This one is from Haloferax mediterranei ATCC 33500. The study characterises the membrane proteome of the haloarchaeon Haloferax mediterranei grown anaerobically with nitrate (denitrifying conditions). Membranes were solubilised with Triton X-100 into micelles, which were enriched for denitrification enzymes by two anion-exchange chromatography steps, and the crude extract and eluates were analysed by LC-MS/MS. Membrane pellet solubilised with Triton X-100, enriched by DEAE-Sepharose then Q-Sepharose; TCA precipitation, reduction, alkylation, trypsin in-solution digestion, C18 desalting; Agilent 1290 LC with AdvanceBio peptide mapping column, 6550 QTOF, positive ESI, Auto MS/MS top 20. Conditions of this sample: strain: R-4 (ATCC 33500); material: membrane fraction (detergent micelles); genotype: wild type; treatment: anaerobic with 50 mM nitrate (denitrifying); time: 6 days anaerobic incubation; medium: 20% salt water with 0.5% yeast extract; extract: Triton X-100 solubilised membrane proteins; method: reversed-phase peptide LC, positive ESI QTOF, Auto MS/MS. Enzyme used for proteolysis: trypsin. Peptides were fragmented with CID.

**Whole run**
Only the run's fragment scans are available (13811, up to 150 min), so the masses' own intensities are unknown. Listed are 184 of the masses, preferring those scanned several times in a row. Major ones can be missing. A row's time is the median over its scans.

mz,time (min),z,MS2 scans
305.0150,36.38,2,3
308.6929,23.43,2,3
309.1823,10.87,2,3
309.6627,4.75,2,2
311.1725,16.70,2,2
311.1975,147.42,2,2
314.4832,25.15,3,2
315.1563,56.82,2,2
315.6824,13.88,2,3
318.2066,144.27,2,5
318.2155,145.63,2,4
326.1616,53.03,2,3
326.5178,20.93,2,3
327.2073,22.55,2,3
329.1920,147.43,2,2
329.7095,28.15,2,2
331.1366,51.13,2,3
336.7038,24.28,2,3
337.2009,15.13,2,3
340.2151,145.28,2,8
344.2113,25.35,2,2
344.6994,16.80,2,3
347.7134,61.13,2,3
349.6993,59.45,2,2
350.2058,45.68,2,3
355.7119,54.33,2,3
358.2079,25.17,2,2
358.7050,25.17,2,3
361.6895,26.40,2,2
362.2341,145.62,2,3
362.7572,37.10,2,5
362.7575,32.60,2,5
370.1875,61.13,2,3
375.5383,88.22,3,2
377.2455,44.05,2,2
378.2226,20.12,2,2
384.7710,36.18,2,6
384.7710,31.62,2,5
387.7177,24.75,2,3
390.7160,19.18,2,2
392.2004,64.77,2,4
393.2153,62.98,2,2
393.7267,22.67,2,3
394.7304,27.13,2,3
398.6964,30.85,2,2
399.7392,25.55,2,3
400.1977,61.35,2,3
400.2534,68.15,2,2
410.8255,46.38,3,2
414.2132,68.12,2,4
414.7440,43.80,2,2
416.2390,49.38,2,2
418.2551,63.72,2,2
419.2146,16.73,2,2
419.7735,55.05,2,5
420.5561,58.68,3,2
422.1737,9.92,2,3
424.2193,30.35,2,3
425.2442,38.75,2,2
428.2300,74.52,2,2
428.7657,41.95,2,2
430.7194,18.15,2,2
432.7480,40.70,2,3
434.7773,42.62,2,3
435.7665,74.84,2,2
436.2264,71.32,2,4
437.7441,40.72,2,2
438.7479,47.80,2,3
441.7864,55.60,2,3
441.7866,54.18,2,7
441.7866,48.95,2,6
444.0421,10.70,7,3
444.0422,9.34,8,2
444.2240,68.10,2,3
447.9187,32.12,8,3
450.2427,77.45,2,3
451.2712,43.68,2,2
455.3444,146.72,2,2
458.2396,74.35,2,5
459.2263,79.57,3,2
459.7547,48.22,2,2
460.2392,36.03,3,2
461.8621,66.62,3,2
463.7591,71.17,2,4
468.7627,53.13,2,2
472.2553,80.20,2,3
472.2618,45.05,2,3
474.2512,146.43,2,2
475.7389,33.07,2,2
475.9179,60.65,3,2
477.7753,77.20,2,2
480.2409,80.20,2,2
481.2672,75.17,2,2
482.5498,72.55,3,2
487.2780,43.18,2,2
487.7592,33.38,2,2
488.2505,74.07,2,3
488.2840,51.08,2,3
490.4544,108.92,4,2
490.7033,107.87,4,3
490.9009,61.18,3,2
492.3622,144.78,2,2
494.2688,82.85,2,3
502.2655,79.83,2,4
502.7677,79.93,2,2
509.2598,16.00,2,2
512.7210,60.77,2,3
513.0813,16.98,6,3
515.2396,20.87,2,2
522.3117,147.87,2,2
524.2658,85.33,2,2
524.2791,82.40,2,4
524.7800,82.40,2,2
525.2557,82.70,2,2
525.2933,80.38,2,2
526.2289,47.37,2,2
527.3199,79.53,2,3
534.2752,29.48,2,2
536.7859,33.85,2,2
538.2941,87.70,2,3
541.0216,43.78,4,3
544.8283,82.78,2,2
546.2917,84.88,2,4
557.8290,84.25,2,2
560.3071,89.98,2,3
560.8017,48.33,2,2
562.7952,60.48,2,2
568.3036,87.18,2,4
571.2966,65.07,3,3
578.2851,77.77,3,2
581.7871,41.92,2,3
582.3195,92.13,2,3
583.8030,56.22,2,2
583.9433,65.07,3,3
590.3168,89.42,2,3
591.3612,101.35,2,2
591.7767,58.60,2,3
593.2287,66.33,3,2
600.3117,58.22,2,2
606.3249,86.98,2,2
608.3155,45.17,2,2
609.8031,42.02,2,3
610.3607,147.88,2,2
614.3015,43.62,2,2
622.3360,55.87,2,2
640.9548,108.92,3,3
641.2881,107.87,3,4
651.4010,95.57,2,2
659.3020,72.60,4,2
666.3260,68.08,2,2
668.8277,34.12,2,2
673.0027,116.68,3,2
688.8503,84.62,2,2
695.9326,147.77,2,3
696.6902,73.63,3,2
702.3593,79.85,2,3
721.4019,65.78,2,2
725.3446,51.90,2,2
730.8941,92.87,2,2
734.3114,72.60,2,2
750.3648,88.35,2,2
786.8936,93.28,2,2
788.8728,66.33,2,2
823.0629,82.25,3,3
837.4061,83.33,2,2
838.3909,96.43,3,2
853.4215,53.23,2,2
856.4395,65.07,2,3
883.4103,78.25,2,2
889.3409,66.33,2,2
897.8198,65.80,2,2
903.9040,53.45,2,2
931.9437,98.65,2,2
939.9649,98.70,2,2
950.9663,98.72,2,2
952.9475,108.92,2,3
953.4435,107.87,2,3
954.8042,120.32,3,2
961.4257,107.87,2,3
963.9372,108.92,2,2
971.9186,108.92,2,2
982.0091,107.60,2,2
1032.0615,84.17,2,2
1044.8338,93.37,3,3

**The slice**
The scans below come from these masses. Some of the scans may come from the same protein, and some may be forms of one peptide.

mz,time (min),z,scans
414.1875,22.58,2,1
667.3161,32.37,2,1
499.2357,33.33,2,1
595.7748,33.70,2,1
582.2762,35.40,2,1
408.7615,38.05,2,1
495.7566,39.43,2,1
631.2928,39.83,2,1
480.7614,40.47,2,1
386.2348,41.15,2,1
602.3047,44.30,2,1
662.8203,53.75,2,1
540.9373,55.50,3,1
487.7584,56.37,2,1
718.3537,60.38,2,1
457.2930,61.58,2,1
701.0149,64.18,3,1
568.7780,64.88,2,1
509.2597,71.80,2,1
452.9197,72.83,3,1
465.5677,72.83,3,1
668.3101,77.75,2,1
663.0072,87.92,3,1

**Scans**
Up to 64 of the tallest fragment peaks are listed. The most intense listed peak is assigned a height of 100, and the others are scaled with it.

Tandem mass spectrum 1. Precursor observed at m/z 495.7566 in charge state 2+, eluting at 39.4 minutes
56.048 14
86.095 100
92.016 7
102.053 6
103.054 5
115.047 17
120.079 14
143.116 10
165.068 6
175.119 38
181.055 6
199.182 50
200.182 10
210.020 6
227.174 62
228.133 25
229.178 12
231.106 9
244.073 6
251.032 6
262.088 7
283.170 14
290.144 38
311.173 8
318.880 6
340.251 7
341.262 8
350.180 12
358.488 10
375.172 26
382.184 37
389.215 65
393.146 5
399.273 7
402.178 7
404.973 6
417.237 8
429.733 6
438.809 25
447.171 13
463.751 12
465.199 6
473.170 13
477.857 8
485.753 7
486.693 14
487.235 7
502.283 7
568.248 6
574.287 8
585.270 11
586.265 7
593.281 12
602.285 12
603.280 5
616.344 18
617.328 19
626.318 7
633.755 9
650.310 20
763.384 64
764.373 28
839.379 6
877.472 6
Assignment: GGIM(+15.99)NIVDR
Confidence: high
Protein: Mn transporter (C439_18528, M0IKL1)
Annotation:
| m/z | ion |
|---|---|
| 86.095 | immonium L/I |
| 389.215 | y3 |
| 763.384 | y6 |
| 175.119 | y1 |
| 290.144 | y2 |
| 375.172 | b4 |
| 228.133 | b3 |
| 616.344 | y5 |
| 602.285 | b6 |
| 585.270 | b6-NH3 |
| 311.173 | b4-CH4SO |
| 487.235 | precursor-NH3++ |
| 429.733 | y7-H2O++ |

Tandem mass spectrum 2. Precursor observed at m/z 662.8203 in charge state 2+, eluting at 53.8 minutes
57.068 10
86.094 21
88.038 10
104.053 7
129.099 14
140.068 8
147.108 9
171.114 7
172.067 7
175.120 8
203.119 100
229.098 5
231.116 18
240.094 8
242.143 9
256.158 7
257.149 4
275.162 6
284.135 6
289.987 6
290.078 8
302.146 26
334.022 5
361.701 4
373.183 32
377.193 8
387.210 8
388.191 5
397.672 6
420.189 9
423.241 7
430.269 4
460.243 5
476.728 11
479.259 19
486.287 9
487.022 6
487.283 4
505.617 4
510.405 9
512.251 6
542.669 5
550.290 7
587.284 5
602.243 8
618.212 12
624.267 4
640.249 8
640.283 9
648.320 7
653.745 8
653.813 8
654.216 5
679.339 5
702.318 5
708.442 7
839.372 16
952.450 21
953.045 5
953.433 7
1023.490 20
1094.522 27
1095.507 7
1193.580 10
Assignment: MVAAIC(+57.02)EAGFQK
Confidence: very high
Protein: Aminopeptidase (pepB5, I3RAA3)
Annotation:
| m/z | ion |
|---|---|
| 203.119 | a2 |
| 373.183 | b4 |
| 1094.522 | y10 |
| 86.094 | immonium L/I |
| 952.450 | y8 |
| 1023.490 | y9 |
| 479.259 | y4 |
| 231.116 | b2 |
| 839.372 | y7 |
| 476.728 | y8++ |
| 1193.580 | y11 |
| 420.189 | y7++ |
| 290.078 | internal C(+57.02)E |
| 653.813 | precursor-H2O++ |
| 104.053 | immonium M |
| 550.290 | y5 |
| 171.114 | internal VA |
| 512.251 | y9++ |
| 679.339 | y6 |

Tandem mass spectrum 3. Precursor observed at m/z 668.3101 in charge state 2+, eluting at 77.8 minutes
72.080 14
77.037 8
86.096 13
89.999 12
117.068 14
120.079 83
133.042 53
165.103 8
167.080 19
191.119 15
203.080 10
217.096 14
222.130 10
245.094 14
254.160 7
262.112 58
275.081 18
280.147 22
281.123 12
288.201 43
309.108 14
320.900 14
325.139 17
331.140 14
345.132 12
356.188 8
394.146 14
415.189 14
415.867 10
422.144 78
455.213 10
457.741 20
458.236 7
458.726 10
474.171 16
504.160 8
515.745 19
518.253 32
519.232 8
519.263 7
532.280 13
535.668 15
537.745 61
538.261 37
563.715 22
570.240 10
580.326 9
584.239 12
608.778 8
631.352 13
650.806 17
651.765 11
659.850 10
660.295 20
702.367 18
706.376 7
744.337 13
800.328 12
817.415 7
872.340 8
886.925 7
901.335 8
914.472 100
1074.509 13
Assignment: FNC(+57.02)PWLDDIR
Confidence: very high
Protein: Aminopeptidase (pepB5, I3RAA3)
Annotation:
| m/z | ion |
|---|---|
| 914.472 | y7 |
| 120.079 | immonium F |
| 422.144 | b3 |
| 537.745 | y8++ |
| 262.112 | b2 |
| 133.042 | immonium C(cam) |
| 288.201 | y2 |
| 518.253 | y4 |
| 457.741 | y7++ |
| 394.146 | a3 |
| 245.094 | b2-NH3 |
| 631.352 | y5 |
| 86.096 | immonium L/I |
| 1074.509 | y8 |
| 817.415 | y6 |

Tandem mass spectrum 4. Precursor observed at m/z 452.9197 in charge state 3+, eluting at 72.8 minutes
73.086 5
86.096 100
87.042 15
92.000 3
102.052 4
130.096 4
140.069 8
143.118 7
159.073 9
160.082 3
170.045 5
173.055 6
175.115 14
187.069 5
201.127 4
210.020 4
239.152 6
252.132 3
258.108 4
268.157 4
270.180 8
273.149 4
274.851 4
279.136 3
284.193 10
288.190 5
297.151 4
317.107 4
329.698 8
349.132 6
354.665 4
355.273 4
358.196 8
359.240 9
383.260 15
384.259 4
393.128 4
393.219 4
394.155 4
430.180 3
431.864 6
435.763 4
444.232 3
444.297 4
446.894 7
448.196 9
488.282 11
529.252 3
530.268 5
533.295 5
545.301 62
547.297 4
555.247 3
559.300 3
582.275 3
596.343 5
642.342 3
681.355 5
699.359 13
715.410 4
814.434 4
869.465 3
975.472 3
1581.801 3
Assignment: LGLVSGDGLGEALR
Confidence: very high
Protein: Mn transporter (C439_18528, M0IKL1)
Annotation:
| m/z | ion |
|---|---|
| 86.096 | immonium L/I |
| 545.301 | y5 |
| 383.260 | b4 |
| 175.115 | y1 |
| 699.359 | b8 |
| 488.282 | y4 |
| 284.193 | b3 |
| 359.240 | y3 |
| 329.698 | y6++ |
| 270.180 | internal GLV |
| 143.118 | a2 |
| 173.055 | internal GD |
| 187.069 | internal GE |
| 681.355 | b8-H2O |
| 258.108 | internal GEA |
| 317.107 | internal SGDG |
| 715.410 | y7 |
| 869.465 | b10 |
| 642.342 | b7 |
| 444.232 | y9++ |

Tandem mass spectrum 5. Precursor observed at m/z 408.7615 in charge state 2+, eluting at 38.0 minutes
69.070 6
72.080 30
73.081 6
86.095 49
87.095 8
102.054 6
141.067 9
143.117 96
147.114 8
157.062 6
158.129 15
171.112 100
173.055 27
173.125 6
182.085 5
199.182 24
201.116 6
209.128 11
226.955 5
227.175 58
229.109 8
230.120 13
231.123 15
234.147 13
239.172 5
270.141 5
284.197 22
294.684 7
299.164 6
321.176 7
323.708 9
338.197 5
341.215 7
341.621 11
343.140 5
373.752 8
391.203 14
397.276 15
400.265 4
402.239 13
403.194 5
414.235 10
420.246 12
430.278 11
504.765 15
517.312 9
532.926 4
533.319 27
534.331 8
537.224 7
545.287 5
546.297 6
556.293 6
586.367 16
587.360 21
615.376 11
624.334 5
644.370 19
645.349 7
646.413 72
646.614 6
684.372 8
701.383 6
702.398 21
Assignment: AVLLVSSK
Confidence: very high
Protein: ABC transporter ATP-binding protein (rbsA, I3R4M4)
Annotation:
| m/z | ion |
|---|---|
| 171.112 | b2 |
| 143.117 | a2 |
| 646.413 | y6 |
| 227.175 | internal LL |
| 86.095 | immonium L/I |
| 72.080 | immonium V |
| 533.319 | y5 |
| 199.182 | internal LL-CO |
| 284.197 | b3 |
| 397.276 | b4 |
| 234.147 | y2 |
| 402.239 | y4-H2O |
| 420.246 | y4 |
| 323.708 | y6++ |
| 147.114 | y1 |
| 321.176 | y3 |

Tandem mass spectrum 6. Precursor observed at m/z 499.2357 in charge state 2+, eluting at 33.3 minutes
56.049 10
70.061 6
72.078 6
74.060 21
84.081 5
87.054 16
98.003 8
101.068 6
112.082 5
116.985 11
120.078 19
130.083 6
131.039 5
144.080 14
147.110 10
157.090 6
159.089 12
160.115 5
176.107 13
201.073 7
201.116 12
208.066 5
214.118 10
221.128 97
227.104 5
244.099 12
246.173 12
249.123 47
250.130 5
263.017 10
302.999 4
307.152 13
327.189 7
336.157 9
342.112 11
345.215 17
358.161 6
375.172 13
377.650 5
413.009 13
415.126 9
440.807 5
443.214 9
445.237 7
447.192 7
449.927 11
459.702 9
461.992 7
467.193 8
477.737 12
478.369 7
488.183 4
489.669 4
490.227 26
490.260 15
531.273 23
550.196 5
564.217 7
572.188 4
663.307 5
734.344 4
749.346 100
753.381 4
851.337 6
Assignment: TFSMGEPTK
Confidence: high
Protein: Aminopeptidase (pepB5, I3RAA3)
Annotation:
| m/z | ion |
|---|---|
| 749.346 | y7 |
| 221.128 | a2 |
| 249.123 | b2 |
| 490.227 | precursor-H2O++ |
| 531.273 | y5 |
| 74.060 | a1 |
| 120.078 | immonium F |
| 345.215 | y3 |
| 375.172 | y7++ |
| 147.110 | y1 |
| 336.157 | b3 |
| 467.193 | b4 |
| 84.081 | immonium K-NH3 |

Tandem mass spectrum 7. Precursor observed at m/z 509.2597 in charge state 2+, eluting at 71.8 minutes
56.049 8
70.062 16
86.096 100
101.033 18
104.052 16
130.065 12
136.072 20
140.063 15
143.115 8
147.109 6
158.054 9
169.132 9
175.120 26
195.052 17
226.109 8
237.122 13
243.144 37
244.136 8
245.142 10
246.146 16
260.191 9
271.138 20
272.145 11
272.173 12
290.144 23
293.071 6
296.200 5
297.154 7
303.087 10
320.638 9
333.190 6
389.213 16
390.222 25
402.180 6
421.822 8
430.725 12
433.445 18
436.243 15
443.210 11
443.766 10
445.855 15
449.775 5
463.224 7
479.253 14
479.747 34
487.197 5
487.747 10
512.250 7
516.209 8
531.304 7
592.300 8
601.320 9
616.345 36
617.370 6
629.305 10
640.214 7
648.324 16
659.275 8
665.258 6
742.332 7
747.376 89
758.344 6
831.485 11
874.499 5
Compared with scan 1, this peptide measures about 27.01 Da heavier. Shared peaks include scan 1's y1, y2, y3 and y5. Shifted by that mass: scan 1's b4 to 402.180, b6 to 629.305.
Assignment: (+43.01)-GGIMNIVDR
Confidence: high
Protein: Mn transporter (C439_18528, M0IKL1)
Annotation:
| m/z | ion |
|---|---|
| 86.096 | immonium L/I |
| 747.376 | y6 |
| 243.144 | a3 |
| 616.345 | y5 |
| 175.120 | y1 |
| 290.144 | y2 |
| 271.138 | b3 |
| 101.033 | b1 |
| 389.213 | y3 |
| 104.052 | immonium M |
| 629.305 | b6 |
| 158.054 | b2 |
| 402.180 | b4 |

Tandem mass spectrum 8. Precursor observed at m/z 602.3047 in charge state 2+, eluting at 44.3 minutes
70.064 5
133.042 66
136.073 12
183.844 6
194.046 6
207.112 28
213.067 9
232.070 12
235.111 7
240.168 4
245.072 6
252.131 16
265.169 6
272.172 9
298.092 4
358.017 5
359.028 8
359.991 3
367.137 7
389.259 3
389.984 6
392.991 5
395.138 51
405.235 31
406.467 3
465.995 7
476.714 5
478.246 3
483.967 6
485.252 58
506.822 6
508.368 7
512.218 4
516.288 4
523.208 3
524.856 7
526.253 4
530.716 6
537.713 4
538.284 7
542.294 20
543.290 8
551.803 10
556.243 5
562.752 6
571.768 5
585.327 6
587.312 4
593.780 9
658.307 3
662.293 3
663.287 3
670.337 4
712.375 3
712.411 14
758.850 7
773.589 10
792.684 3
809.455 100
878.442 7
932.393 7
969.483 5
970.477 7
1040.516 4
Assignment: YAC(+57.02)PGLGNVPR
Confidence: high
Protein: Aminopeptidase (pepB5, I3RAA3)
Annotation:
| m/z | ion |
|---|---|
| 809.455 | y8 |
| 133.042 | immonium C(cam) |
| 485.252 | y9++ |
| 395.138 | b3 |
| 405.235 | y8++ |
| 207.112 | a2 |
| 542.294 | y5 |
| 712.411 | y7 |
| 272.172 | y2 |
| 593.780 | precursor-NH3++ |
| 235.111 | b2 |
| 367.137 | a3 |
| 969.483 | y9 |
| 70.064 | immonium P |
| 1040.516 | y10 |
| 662.293 | b6 |

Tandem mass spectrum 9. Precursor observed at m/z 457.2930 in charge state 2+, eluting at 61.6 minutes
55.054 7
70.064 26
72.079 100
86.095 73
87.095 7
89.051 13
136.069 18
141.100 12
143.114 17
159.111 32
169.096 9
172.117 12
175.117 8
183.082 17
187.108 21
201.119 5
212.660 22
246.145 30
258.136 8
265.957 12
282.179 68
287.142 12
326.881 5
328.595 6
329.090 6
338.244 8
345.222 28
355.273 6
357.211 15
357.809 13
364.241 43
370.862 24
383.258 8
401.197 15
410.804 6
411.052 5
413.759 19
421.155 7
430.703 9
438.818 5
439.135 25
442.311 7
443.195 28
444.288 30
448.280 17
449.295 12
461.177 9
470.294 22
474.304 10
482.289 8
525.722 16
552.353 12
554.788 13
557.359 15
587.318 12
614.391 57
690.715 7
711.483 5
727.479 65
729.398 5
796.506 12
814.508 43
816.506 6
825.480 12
Assignment: VSLGLVVAR
Confidence: very high
Protein: 6,7-dimethyl-8-ribityllumazine synthase (ribH, I3R380)
Annotation:
| m/z | ion |
|---|---|
| 72.079 | immonium V |
| 86.095 | immonium L/I |
| 282.179 | b3-H2O |
| 727.479 | y7 |
| 614.391 | y6 |
| 814.508 | y8 |
| 364.241 | y7++ |
| 159.111 | a2 |
| 444.288 | y4 |
| 345.222 | y3 |
| 470.294 | b5 |
| 187.108 | b2 |
| 448.280 | precursor-H2O++ |
| 357.211 | b4 |
| 796.506 | y8-H2O |
| 169.096 | b2-H2O |
| 175.117 | y1 |

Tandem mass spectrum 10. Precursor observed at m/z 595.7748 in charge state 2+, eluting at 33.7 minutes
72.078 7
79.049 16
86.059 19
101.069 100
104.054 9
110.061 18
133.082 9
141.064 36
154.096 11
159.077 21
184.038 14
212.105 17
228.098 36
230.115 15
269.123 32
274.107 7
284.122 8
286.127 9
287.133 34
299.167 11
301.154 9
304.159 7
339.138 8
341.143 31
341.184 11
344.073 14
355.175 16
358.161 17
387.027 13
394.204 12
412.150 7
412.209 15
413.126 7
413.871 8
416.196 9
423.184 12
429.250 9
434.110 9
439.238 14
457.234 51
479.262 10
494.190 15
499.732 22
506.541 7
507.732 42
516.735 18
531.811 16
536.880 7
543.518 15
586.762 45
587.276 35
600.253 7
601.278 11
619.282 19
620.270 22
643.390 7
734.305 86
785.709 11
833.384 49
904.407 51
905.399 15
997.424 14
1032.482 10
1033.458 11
Assignment: GTQAVDWEER
Confidence: very high
Protein: Aminopeptidase (pepB5, I3RAA3)
Annotation:
| m/z | ion |
|---|---|
| 101.069 | immonium Q |
| 734.305 | y5 |
| 457.234 | b5 |
| 904.407 | y7 |
| 833.384 | y6 |
| 586.762 | precursor-H2O++ |
| 507.732 | y8-H2O++ |
| 141.064 | b2-H2O |
| 287.133 | b3 |
| 269.123 | b3-H2O |
| 341.143 | b4-NH3 |
| 159.077 | b2 |
| 619.282 | y4 |
| 516.735 | y8++ |
| 439.238 | b5-H2O |
| 299.167 | internal QAV |
| 601.278 | y4-H2O |
| 1032.482 | y8 |
| 72.078 | immonium V |
| 304.159 | y2 |

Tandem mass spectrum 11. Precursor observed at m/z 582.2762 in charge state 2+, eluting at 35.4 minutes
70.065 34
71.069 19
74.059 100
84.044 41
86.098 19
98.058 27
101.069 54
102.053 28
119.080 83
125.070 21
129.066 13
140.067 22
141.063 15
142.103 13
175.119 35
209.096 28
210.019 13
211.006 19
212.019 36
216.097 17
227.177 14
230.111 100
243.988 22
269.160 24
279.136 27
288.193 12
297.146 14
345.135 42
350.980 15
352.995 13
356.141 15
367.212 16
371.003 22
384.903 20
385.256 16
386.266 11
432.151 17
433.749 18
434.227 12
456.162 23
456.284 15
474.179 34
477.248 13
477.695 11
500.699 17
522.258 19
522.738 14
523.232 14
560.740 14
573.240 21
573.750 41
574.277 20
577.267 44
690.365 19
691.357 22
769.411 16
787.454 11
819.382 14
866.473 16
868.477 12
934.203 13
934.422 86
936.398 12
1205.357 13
Assignment: TQDEIEC(+57.02)LR
Confidence: high
Protein: Aminopeptidase (pepB5, I3RAA3)
Annotation:
| m/z | ion |
|---|---|
| 230.111 | b2 |
| 74.059 | a1 |
| 934.422 | y7 |
| 101.069 | immonium Q |
| 577.267 | y4 |
| 345.135 | b3 |
| 573.750 | precursor-NH3++ |
| 84.044 | immonium E-H2O |
| 175.119 | y1 |
| 474.179 | b4 |
| 102.053 | immonium E |
| 456.162 | b4-H2O |
| 690.365 | y5 |
| 86.098 | immonium L/I |
| 819.382 | y6 |
| 522.738 | y8-H2O++ |
| 523.232 | y8-NH3++ |

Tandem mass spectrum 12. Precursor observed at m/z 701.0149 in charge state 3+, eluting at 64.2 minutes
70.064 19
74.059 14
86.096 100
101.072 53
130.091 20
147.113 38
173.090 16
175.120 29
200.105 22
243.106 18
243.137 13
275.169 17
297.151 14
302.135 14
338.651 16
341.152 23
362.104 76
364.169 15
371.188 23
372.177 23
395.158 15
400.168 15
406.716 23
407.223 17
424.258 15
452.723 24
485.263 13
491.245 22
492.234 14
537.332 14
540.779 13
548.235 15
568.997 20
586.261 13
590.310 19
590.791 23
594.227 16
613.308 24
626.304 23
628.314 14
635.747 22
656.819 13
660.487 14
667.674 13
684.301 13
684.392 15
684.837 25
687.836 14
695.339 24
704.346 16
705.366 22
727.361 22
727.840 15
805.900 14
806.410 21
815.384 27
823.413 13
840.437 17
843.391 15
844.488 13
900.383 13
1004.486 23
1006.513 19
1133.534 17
Assignment: LEELQNLQETAQNVSEQK
Confidence: very high
Protein: Prefoldin subunit beta (pfdB, I3R287)
Annotation:
| m/z | ion |
|---|---|
| 86.096 | immonium L/I |
| 101.072 | immonium Q |
| 147.113 | y1 |
| 815.384 | y7-NH3 |
| 695.339 | precursor-NH3+++ |
| 613.308 | b5 |
| 1004.486 | y9 |
| 371.188 | internal ELQ |
| 372.177 | b3 |
| 491.245 | y4 |
| 727.361 | b6 |
| 590.310 | y5 |
| 840.437 | b7 |
| 1133.534 | y10 |
| 275.169 | y2 |
| 704.346 | y6 |
| 74.059 | y1++ |
| 302.135 | internal ETA |
| 687.836 | y12++ |
| 243.137 | b2 |
| 823.413 | b7-NH3 |
| 485.263 | b4 |

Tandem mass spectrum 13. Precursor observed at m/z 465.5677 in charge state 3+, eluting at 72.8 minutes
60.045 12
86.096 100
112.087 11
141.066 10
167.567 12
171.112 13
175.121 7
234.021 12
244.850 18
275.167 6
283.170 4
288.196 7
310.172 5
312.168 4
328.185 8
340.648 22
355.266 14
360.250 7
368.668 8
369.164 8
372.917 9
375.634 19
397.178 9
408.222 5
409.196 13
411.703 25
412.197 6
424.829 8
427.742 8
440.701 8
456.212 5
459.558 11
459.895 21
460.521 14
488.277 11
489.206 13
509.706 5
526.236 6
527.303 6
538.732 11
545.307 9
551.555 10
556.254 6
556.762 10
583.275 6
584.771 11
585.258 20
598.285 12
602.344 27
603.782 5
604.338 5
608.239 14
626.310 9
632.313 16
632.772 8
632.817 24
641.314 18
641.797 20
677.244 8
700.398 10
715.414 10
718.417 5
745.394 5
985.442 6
Compared with scan 4, the neutral mass is about 37.94 Da heavier. The peaks in common include that scan's y4, y5 and y7.
Assignment: LGLVSGDGLGEALR + a calcium ion in place of two protons (+37.947 Da) (site open)
Confidence: high
Protein: Mn transporter (C439_18528, M0IKL1)
Annotation:
| m/z | ion |
|---|---|
| 86.096 | immonium L/I |
| 632.817 | y13-H2O++ isotope |
| 459.895 | precursor-NH3+++ |
| 641.314 | y13++ |
| 632.313 | y13-H2O++ |
| 171.112 | b2 |
| 60.045 | immonium S |
| 459.558 | precursor-H2O+++ |
| 488.277 | y4 |
| 112.087 | immonium R-NH3 |
| 715.414 | y7 |
| 545.307 | y5 |
| 175.121 | y1 |
| 527.303 | y5-H2O |
| 556.254 | y11++ |
| 603.782 | y12-H2O++ |

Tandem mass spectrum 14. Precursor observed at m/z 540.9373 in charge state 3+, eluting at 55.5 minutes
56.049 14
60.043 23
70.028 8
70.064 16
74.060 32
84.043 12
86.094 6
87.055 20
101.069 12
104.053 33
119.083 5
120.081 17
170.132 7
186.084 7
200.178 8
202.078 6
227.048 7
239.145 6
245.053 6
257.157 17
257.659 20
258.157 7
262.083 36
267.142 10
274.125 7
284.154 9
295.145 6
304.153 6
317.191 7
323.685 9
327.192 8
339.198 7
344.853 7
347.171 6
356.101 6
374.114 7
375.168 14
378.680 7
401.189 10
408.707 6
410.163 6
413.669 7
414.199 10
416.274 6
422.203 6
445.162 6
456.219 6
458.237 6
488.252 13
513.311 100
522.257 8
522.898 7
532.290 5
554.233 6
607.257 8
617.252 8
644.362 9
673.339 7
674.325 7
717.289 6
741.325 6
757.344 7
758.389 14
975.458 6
Assignment: unidentified
Part of the spectrum fits: TC(+57.02)LIANTSNMPVAAR (3+, m/z 540.27): b2 262.083, y3 317.191, b3 375.168, b4 488.252, y5 513.311, b9 975.458

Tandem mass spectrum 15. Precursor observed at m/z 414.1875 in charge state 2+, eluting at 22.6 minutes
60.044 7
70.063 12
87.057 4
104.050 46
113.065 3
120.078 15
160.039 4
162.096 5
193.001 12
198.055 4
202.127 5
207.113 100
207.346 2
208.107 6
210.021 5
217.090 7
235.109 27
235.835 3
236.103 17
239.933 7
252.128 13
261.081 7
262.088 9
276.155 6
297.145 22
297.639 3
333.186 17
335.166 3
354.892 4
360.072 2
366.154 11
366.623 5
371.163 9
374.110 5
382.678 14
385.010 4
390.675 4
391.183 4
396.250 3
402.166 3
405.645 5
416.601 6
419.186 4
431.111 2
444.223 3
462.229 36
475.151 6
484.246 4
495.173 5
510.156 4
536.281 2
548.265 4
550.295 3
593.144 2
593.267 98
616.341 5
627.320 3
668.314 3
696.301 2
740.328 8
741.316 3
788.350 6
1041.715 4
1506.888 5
Assignment: SFMEGTR
Confidence: high
Protein: Aminopeptidase (pepB5, I3RAA3)
Annotation:
| m/z | ion |
|---|---|
| 207.113 | a2 |
| 593.267 | y5 |
| 104.050 | immonium M |
| 462.229 | y4 |
| 235.109 | b2 |
| 297.145 | y5++ |
| 333.186 | y3 |
| 366.154 | b3 |
| 740.328 | y6 |
| 60.044 | a1 |
| 444.223 | y4-H2O |

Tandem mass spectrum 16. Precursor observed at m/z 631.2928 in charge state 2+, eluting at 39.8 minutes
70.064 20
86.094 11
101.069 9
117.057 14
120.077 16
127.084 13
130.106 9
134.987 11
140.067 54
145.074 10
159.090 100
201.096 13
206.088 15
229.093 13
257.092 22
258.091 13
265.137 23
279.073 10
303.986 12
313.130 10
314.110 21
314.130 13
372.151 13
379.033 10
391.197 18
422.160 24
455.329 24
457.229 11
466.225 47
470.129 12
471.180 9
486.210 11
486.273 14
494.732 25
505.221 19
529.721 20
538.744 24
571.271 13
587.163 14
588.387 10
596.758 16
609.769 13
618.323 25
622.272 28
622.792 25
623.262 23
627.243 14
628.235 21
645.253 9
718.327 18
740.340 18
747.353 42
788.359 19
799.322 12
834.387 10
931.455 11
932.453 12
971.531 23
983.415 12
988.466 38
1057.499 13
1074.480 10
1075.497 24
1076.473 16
Assignment: WSGPSELNESR
Confidence: very high
Protein: Mn transporter (C439_18528, M0IKL1)
Annotation:
| m/z | ion |
|---|---|
| 159.090 | immonium W |
| 466.225 | y8++ |
| 747.353 | y6 |
| 988.466 | y9 |
| 618.323 | y5 |
| 494.732 | y9++ |
| 622.792 | precursor-NH3++ |
| 1075.497 | y10 |
| 70.064 | immonium P |
| 391.197 | y3 |
| 1057.499 | y10-H2O |
| 932.453 | y8 isotope |
| 983.415 | b9-NH3 |
| 931.455 | y8 |
| 86.094 | immonium L/I |
| 457.229 | y8-H2O++ |
| 834.387 | y7 |
| 313.130 | b3-H2O |

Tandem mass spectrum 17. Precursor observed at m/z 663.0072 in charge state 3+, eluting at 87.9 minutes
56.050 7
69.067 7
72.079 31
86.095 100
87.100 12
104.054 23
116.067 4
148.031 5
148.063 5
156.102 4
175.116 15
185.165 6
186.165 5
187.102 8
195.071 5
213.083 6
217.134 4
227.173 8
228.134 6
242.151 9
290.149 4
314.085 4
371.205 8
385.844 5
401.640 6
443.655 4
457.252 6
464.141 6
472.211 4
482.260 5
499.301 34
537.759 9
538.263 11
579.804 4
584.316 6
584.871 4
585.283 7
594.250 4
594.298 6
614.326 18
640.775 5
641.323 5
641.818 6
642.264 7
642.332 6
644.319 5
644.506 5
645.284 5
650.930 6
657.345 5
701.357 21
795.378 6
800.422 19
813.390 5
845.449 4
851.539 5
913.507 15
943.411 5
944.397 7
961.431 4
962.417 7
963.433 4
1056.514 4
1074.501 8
Assignment: LQDSELGSMLLVSDPNIR
Confidence: high
Protein: Aminopeptidase (pepB5, I3RAA3)
Annotation:
| m/z | ion |
|---|---|
| 86.095 | immonium L/I |
| 499.301 | y4 |
| 72.079 | immonium V |
| 104.054 | immonium M |
| 701.357 | y6 |
| 800.422 | y7 |
| 614.326 | y5 |
| 175.116 | y1 |
| 913.507 | y8 |
| 87.100 | immonium L/I isotope |
| 242.151 | b2 |
| 227.173 | internal LL |
| 1074.501 | b10 |
| 944.397 | b9-NH3 |
| 457.252 | y8++ |
| 642.332 | y12-H2O++ |
| 228.134 | internal NI |
| 943.411 | b9-H2O |
| 657.345 | precursor-NH3+++ |
| 961.431 | b9 |
| 1056.514 | b10-H2O |

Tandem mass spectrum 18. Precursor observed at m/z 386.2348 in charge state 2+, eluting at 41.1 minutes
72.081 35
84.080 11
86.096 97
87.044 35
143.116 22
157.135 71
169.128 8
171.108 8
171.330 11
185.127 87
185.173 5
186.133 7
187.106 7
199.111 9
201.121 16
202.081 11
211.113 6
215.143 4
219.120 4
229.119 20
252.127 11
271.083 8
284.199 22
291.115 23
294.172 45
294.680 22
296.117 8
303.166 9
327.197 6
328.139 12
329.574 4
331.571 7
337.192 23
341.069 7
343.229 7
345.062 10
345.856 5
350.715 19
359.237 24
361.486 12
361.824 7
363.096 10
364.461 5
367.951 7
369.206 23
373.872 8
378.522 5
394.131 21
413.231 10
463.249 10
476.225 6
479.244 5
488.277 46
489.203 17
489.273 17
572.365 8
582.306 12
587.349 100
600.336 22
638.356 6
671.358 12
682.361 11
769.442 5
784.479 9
Assignment: no reliable match

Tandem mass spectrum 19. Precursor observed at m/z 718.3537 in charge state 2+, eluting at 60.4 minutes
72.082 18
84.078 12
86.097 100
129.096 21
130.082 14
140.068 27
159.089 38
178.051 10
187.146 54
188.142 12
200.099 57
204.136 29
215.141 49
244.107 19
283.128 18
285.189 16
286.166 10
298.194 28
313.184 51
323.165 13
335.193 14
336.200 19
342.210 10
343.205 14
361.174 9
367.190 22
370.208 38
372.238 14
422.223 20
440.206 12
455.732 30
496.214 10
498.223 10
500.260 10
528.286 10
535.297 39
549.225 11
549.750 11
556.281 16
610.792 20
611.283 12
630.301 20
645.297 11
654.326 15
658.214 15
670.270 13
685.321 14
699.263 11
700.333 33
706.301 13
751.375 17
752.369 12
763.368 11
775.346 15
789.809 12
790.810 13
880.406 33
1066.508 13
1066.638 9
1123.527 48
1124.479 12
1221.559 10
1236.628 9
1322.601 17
Assignment: AGALGWETDLSSTK
Confidence: very high
Protein: Mn transporter (C439_18528, M0IKL1)
Annotation:
| m/z | ion |
|---|---|
| 86.097 | immonium L/I |
| 313.184 | b4 |
| 1123.527 | y10 |
| 159.089 | immonium W |
| 370.208 | b5 |
| 367.190 | y7-H2O++ |
| 422.223 | y4 |
| 751.375 | y7 |
| 556.281 | b6 |
| 654.326 | y12++ |
| 685.321 | b7 |
| 335.193 | y3 |
| 1066.508 | y9 |
| 342.210 | a5 |
| 1236.628 | y11 |

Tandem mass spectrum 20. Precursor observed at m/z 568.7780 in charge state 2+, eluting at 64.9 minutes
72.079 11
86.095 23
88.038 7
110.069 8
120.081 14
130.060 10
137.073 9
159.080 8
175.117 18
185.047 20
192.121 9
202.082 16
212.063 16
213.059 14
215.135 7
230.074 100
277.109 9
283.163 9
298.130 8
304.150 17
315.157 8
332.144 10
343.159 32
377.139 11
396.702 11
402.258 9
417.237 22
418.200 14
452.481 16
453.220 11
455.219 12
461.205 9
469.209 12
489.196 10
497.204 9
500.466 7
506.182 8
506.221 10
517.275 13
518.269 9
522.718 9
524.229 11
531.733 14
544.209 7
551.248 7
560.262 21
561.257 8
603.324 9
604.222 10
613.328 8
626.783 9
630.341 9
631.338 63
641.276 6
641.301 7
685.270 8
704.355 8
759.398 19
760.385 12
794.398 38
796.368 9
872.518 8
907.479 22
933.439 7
Assignment: DNLYDVLER
Confidence: high
Protein: Aminopeptidase (pepB5, I3RAA3)
Annotation:
| m/z | ion |
|---|---|
| 230.074 | b2 |
| 631.338 | y5 |
| 794.398 | y6 |
| 343.159 | b3 |
| 86.095 | immonium L/I |
| 417.237 | y3 |
| 907.479 | y7 |
| 560.262 | precursor-NH3++ |
| 175.117 | y1 |
| 202.082 | a2 |
| 212.063 | b2-H2O |
| 72.079 | immonium V |
| 489.196 | b4-NH3 |
| 506.221 | b4 |
| 604.222 | b5-NH3 |
| 613.328 | y5-H2O |
| 88.038 | a1 |

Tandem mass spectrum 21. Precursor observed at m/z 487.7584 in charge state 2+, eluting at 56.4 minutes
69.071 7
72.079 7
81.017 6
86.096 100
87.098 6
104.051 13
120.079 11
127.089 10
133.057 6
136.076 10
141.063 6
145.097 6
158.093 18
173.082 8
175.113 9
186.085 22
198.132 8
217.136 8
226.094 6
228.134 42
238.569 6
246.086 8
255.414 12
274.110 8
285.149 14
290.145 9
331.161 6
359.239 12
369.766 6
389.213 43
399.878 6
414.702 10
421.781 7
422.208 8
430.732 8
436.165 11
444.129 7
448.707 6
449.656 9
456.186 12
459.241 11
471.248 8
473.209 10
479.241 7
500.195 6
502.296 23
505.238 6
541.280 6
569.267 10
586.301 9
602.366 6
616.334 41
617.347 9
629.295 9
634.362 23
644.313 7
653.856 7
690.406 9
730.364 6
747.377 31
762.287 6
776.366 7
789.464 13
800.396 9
Relative to scan 1, this peptide measures about 16.00 Da lighter. Shared peaks include scan 1's b3, y2, y3 and y5. Moved by the same mass: that scan's b6 to 586.301, y6 to 747.377.
Assignment: GGIMNIVDR
Confidence: very high
Protein: Mn transporter (C439_18528, M0IKL1)
Annotation:
| m/z | ion |
|---|---|
| 86.096 | immonium L/I |
| 389.213 | y3 |
| 228.134 | b3 |
| 616.334 | y5 |
| 747.377 | y6 |
| 502.296 | y4 |
| 158.093 | y1-NH3 |
| 104.051 | immonium M |
| 456.186 | b5-NH3 |
| 459.241 | y8++ |
| 473.209 | b5 |
| 569.267 | b6-NH3 |
| 290.145 | y2 |
| 800.396 | b8 |
| 586.301 | b6 |
| 430.732 | y7++ |
| 72.079 | immonium V |
| 479.241 | precursor-NH3++ |
| 87.098 | immonium L/I isotope |
| 730.364 | y6-NH3 |

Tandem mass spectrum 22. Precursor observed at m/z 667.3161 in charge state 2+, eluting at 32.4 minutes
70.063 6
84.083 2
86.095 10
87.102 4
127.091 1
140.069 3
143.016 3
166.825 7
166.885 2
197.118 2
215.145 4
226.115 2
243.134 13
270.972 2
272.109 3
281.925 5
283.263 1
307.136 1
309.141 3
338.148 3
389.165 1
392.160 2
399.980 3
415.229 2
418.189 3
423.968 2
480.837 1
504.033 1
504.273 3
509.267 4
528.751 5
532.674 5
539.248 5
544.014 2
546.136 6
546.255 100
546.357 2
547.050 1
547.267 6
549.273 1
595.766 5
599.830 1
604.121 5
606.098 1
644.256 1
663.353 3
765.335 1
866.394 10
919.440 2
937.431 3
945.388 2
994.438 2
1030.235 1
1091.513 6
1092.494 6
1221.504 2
Assignment: IEPGATTDEIC(+57.02)K
Confidence: very high
Protein: Aminopeptidase (pepB5, I3RAA3)
Annotation:
| m/z | ion |
|---|---|
| 546.255 | y10++ |
| 243.134 | b2 |
| 866.394 | y7 |
| 86.095 | immonium L/I |
| 1091.513 | y10 |
| 70.063 | immonium P |
| 937.431 | y8 |
| 994.438 | y9 |
| 389.165 | internal ATTD |
| 549.273 | y4 |
| 765.335 | y6 |

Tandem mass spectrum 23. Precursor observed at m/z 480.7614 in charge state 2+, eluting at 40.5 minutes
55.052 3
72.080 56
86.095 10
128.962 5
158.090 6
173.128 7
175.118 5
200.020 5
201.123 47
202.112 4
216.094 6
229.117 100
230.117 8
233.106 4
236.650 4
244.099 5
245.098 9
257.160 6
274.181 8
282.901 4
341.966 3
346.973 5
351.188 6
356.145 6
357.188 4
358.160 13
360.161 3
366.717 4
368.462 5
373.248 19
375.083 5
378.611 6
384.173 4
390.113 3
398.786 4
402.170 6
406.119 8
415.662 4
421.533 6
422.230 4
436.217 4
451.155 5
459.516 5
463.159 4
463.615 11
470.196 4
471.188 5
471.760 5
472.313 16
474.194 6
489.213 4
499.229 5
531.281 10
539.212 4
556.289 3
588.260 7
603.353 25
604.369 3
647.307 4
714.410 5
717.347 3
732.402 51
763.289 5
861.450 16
Assignment: VEEMVVVR
Confidence: very high
Protein: Aminopeptidase (pepB5, I3RAA3)
Annotation:
| m/z | ion |
|---|---|
| 229.117 | b2 |
| 72.080 | immonium V |
| 732.402 | y6 |
| 201.123 | a2 |
| 603.353 | y5 |
| 373.248 | y3 |
| 861.450 | y7 |
| 472.313 | y4 |
| 358.160 | b3 |
| 274.181 | y2 |
| 588.260 | b5 |
| 158.090 | y1-NH3 |
| 257.160 | y2-NH3 |
| 175.118 | y1 |
| 714.410 | y6-H2O |
| 471.188 | b4-H2O |
| 471.760 | precursor-H2O++ |
| 422.230 | y7-H2O++ |

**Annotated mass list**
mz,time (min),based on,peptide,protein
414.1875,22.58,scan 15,SFMEGTR,pepB5
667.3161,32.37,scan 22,IEPGATTDEIC(+57.02)K,pepB5
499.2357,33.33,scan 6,TFSMGEPTK,pepB5
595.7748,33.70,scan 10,GTQAVDWEER,pepB5
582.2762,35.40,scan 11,TQDEIEC(+57.02)LR,pepB5
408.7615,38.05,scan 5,AVLLVSSK,rbsA
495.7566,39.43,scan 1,GGIM(+15.99)NIVDR,Mn transporter (M0IKL1)
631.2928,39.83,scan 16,WSGPSELNESR,Mn transporter (M0IKL1)
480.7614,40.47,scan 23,VEEMVVVR,pepB5
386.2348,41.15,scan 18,no label,-
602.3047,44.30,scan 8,YAC(+57.02)PGLGNVPR,pepB5
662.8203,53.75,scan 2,MVAAIC(+57.02)EAGFQK,pepB5
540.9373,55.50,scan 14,no label,-
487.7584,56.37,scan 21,GGIMNIVDR,Mn transporter (M0IKL1)
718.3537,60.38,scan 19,AGALGWETDLSSTK,Mn transporter (M0IKL1)
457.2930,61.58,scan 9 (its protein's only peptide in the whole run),VSLGLVVAR,ribH (rests on one peptide)
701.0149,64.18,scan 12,LEELQNLQETAQNVSEQK,pfdB
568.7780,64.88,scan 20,DNLYDVLER,pepB5
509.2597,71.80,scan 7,(+43.01)-GGIMNIVDR,Mn transporter (M0IKL1)
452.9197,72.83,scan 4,LGLVSGDGLGEALR,Mn transporter (M0IKL1)
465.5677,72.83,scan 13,LGLVSGDGLGEALR with a calcium ion in place of two protons (+37.947 Da); the site is not settled,Mn transporter (M0IKL1)
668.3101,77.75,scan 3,FNC(+57.02)PWLDDIR,pepB5
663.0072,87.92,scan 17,LQDSELGSMLLVSDPNIR,pepB5

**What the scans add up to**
- Scans 1, 4, 7, 13, 16, 19 and 21: 4 peptides of Mn transporter (C439_18528, M0IKL1). These scans cover residues 2-10, 65-78, 217-227 and 304-317 of its 409 residues.
- Scans 2, 3, 6, 8, 10, 11, 15, 17, 20, 22 and 23: 11 peptides of Aminopeptidase (pepB5, I3RAA3). These scans cover residues 5-21, 39-56, 95-115, 185-205, 283-291, 302-322 and 395-402 of its 422 residues.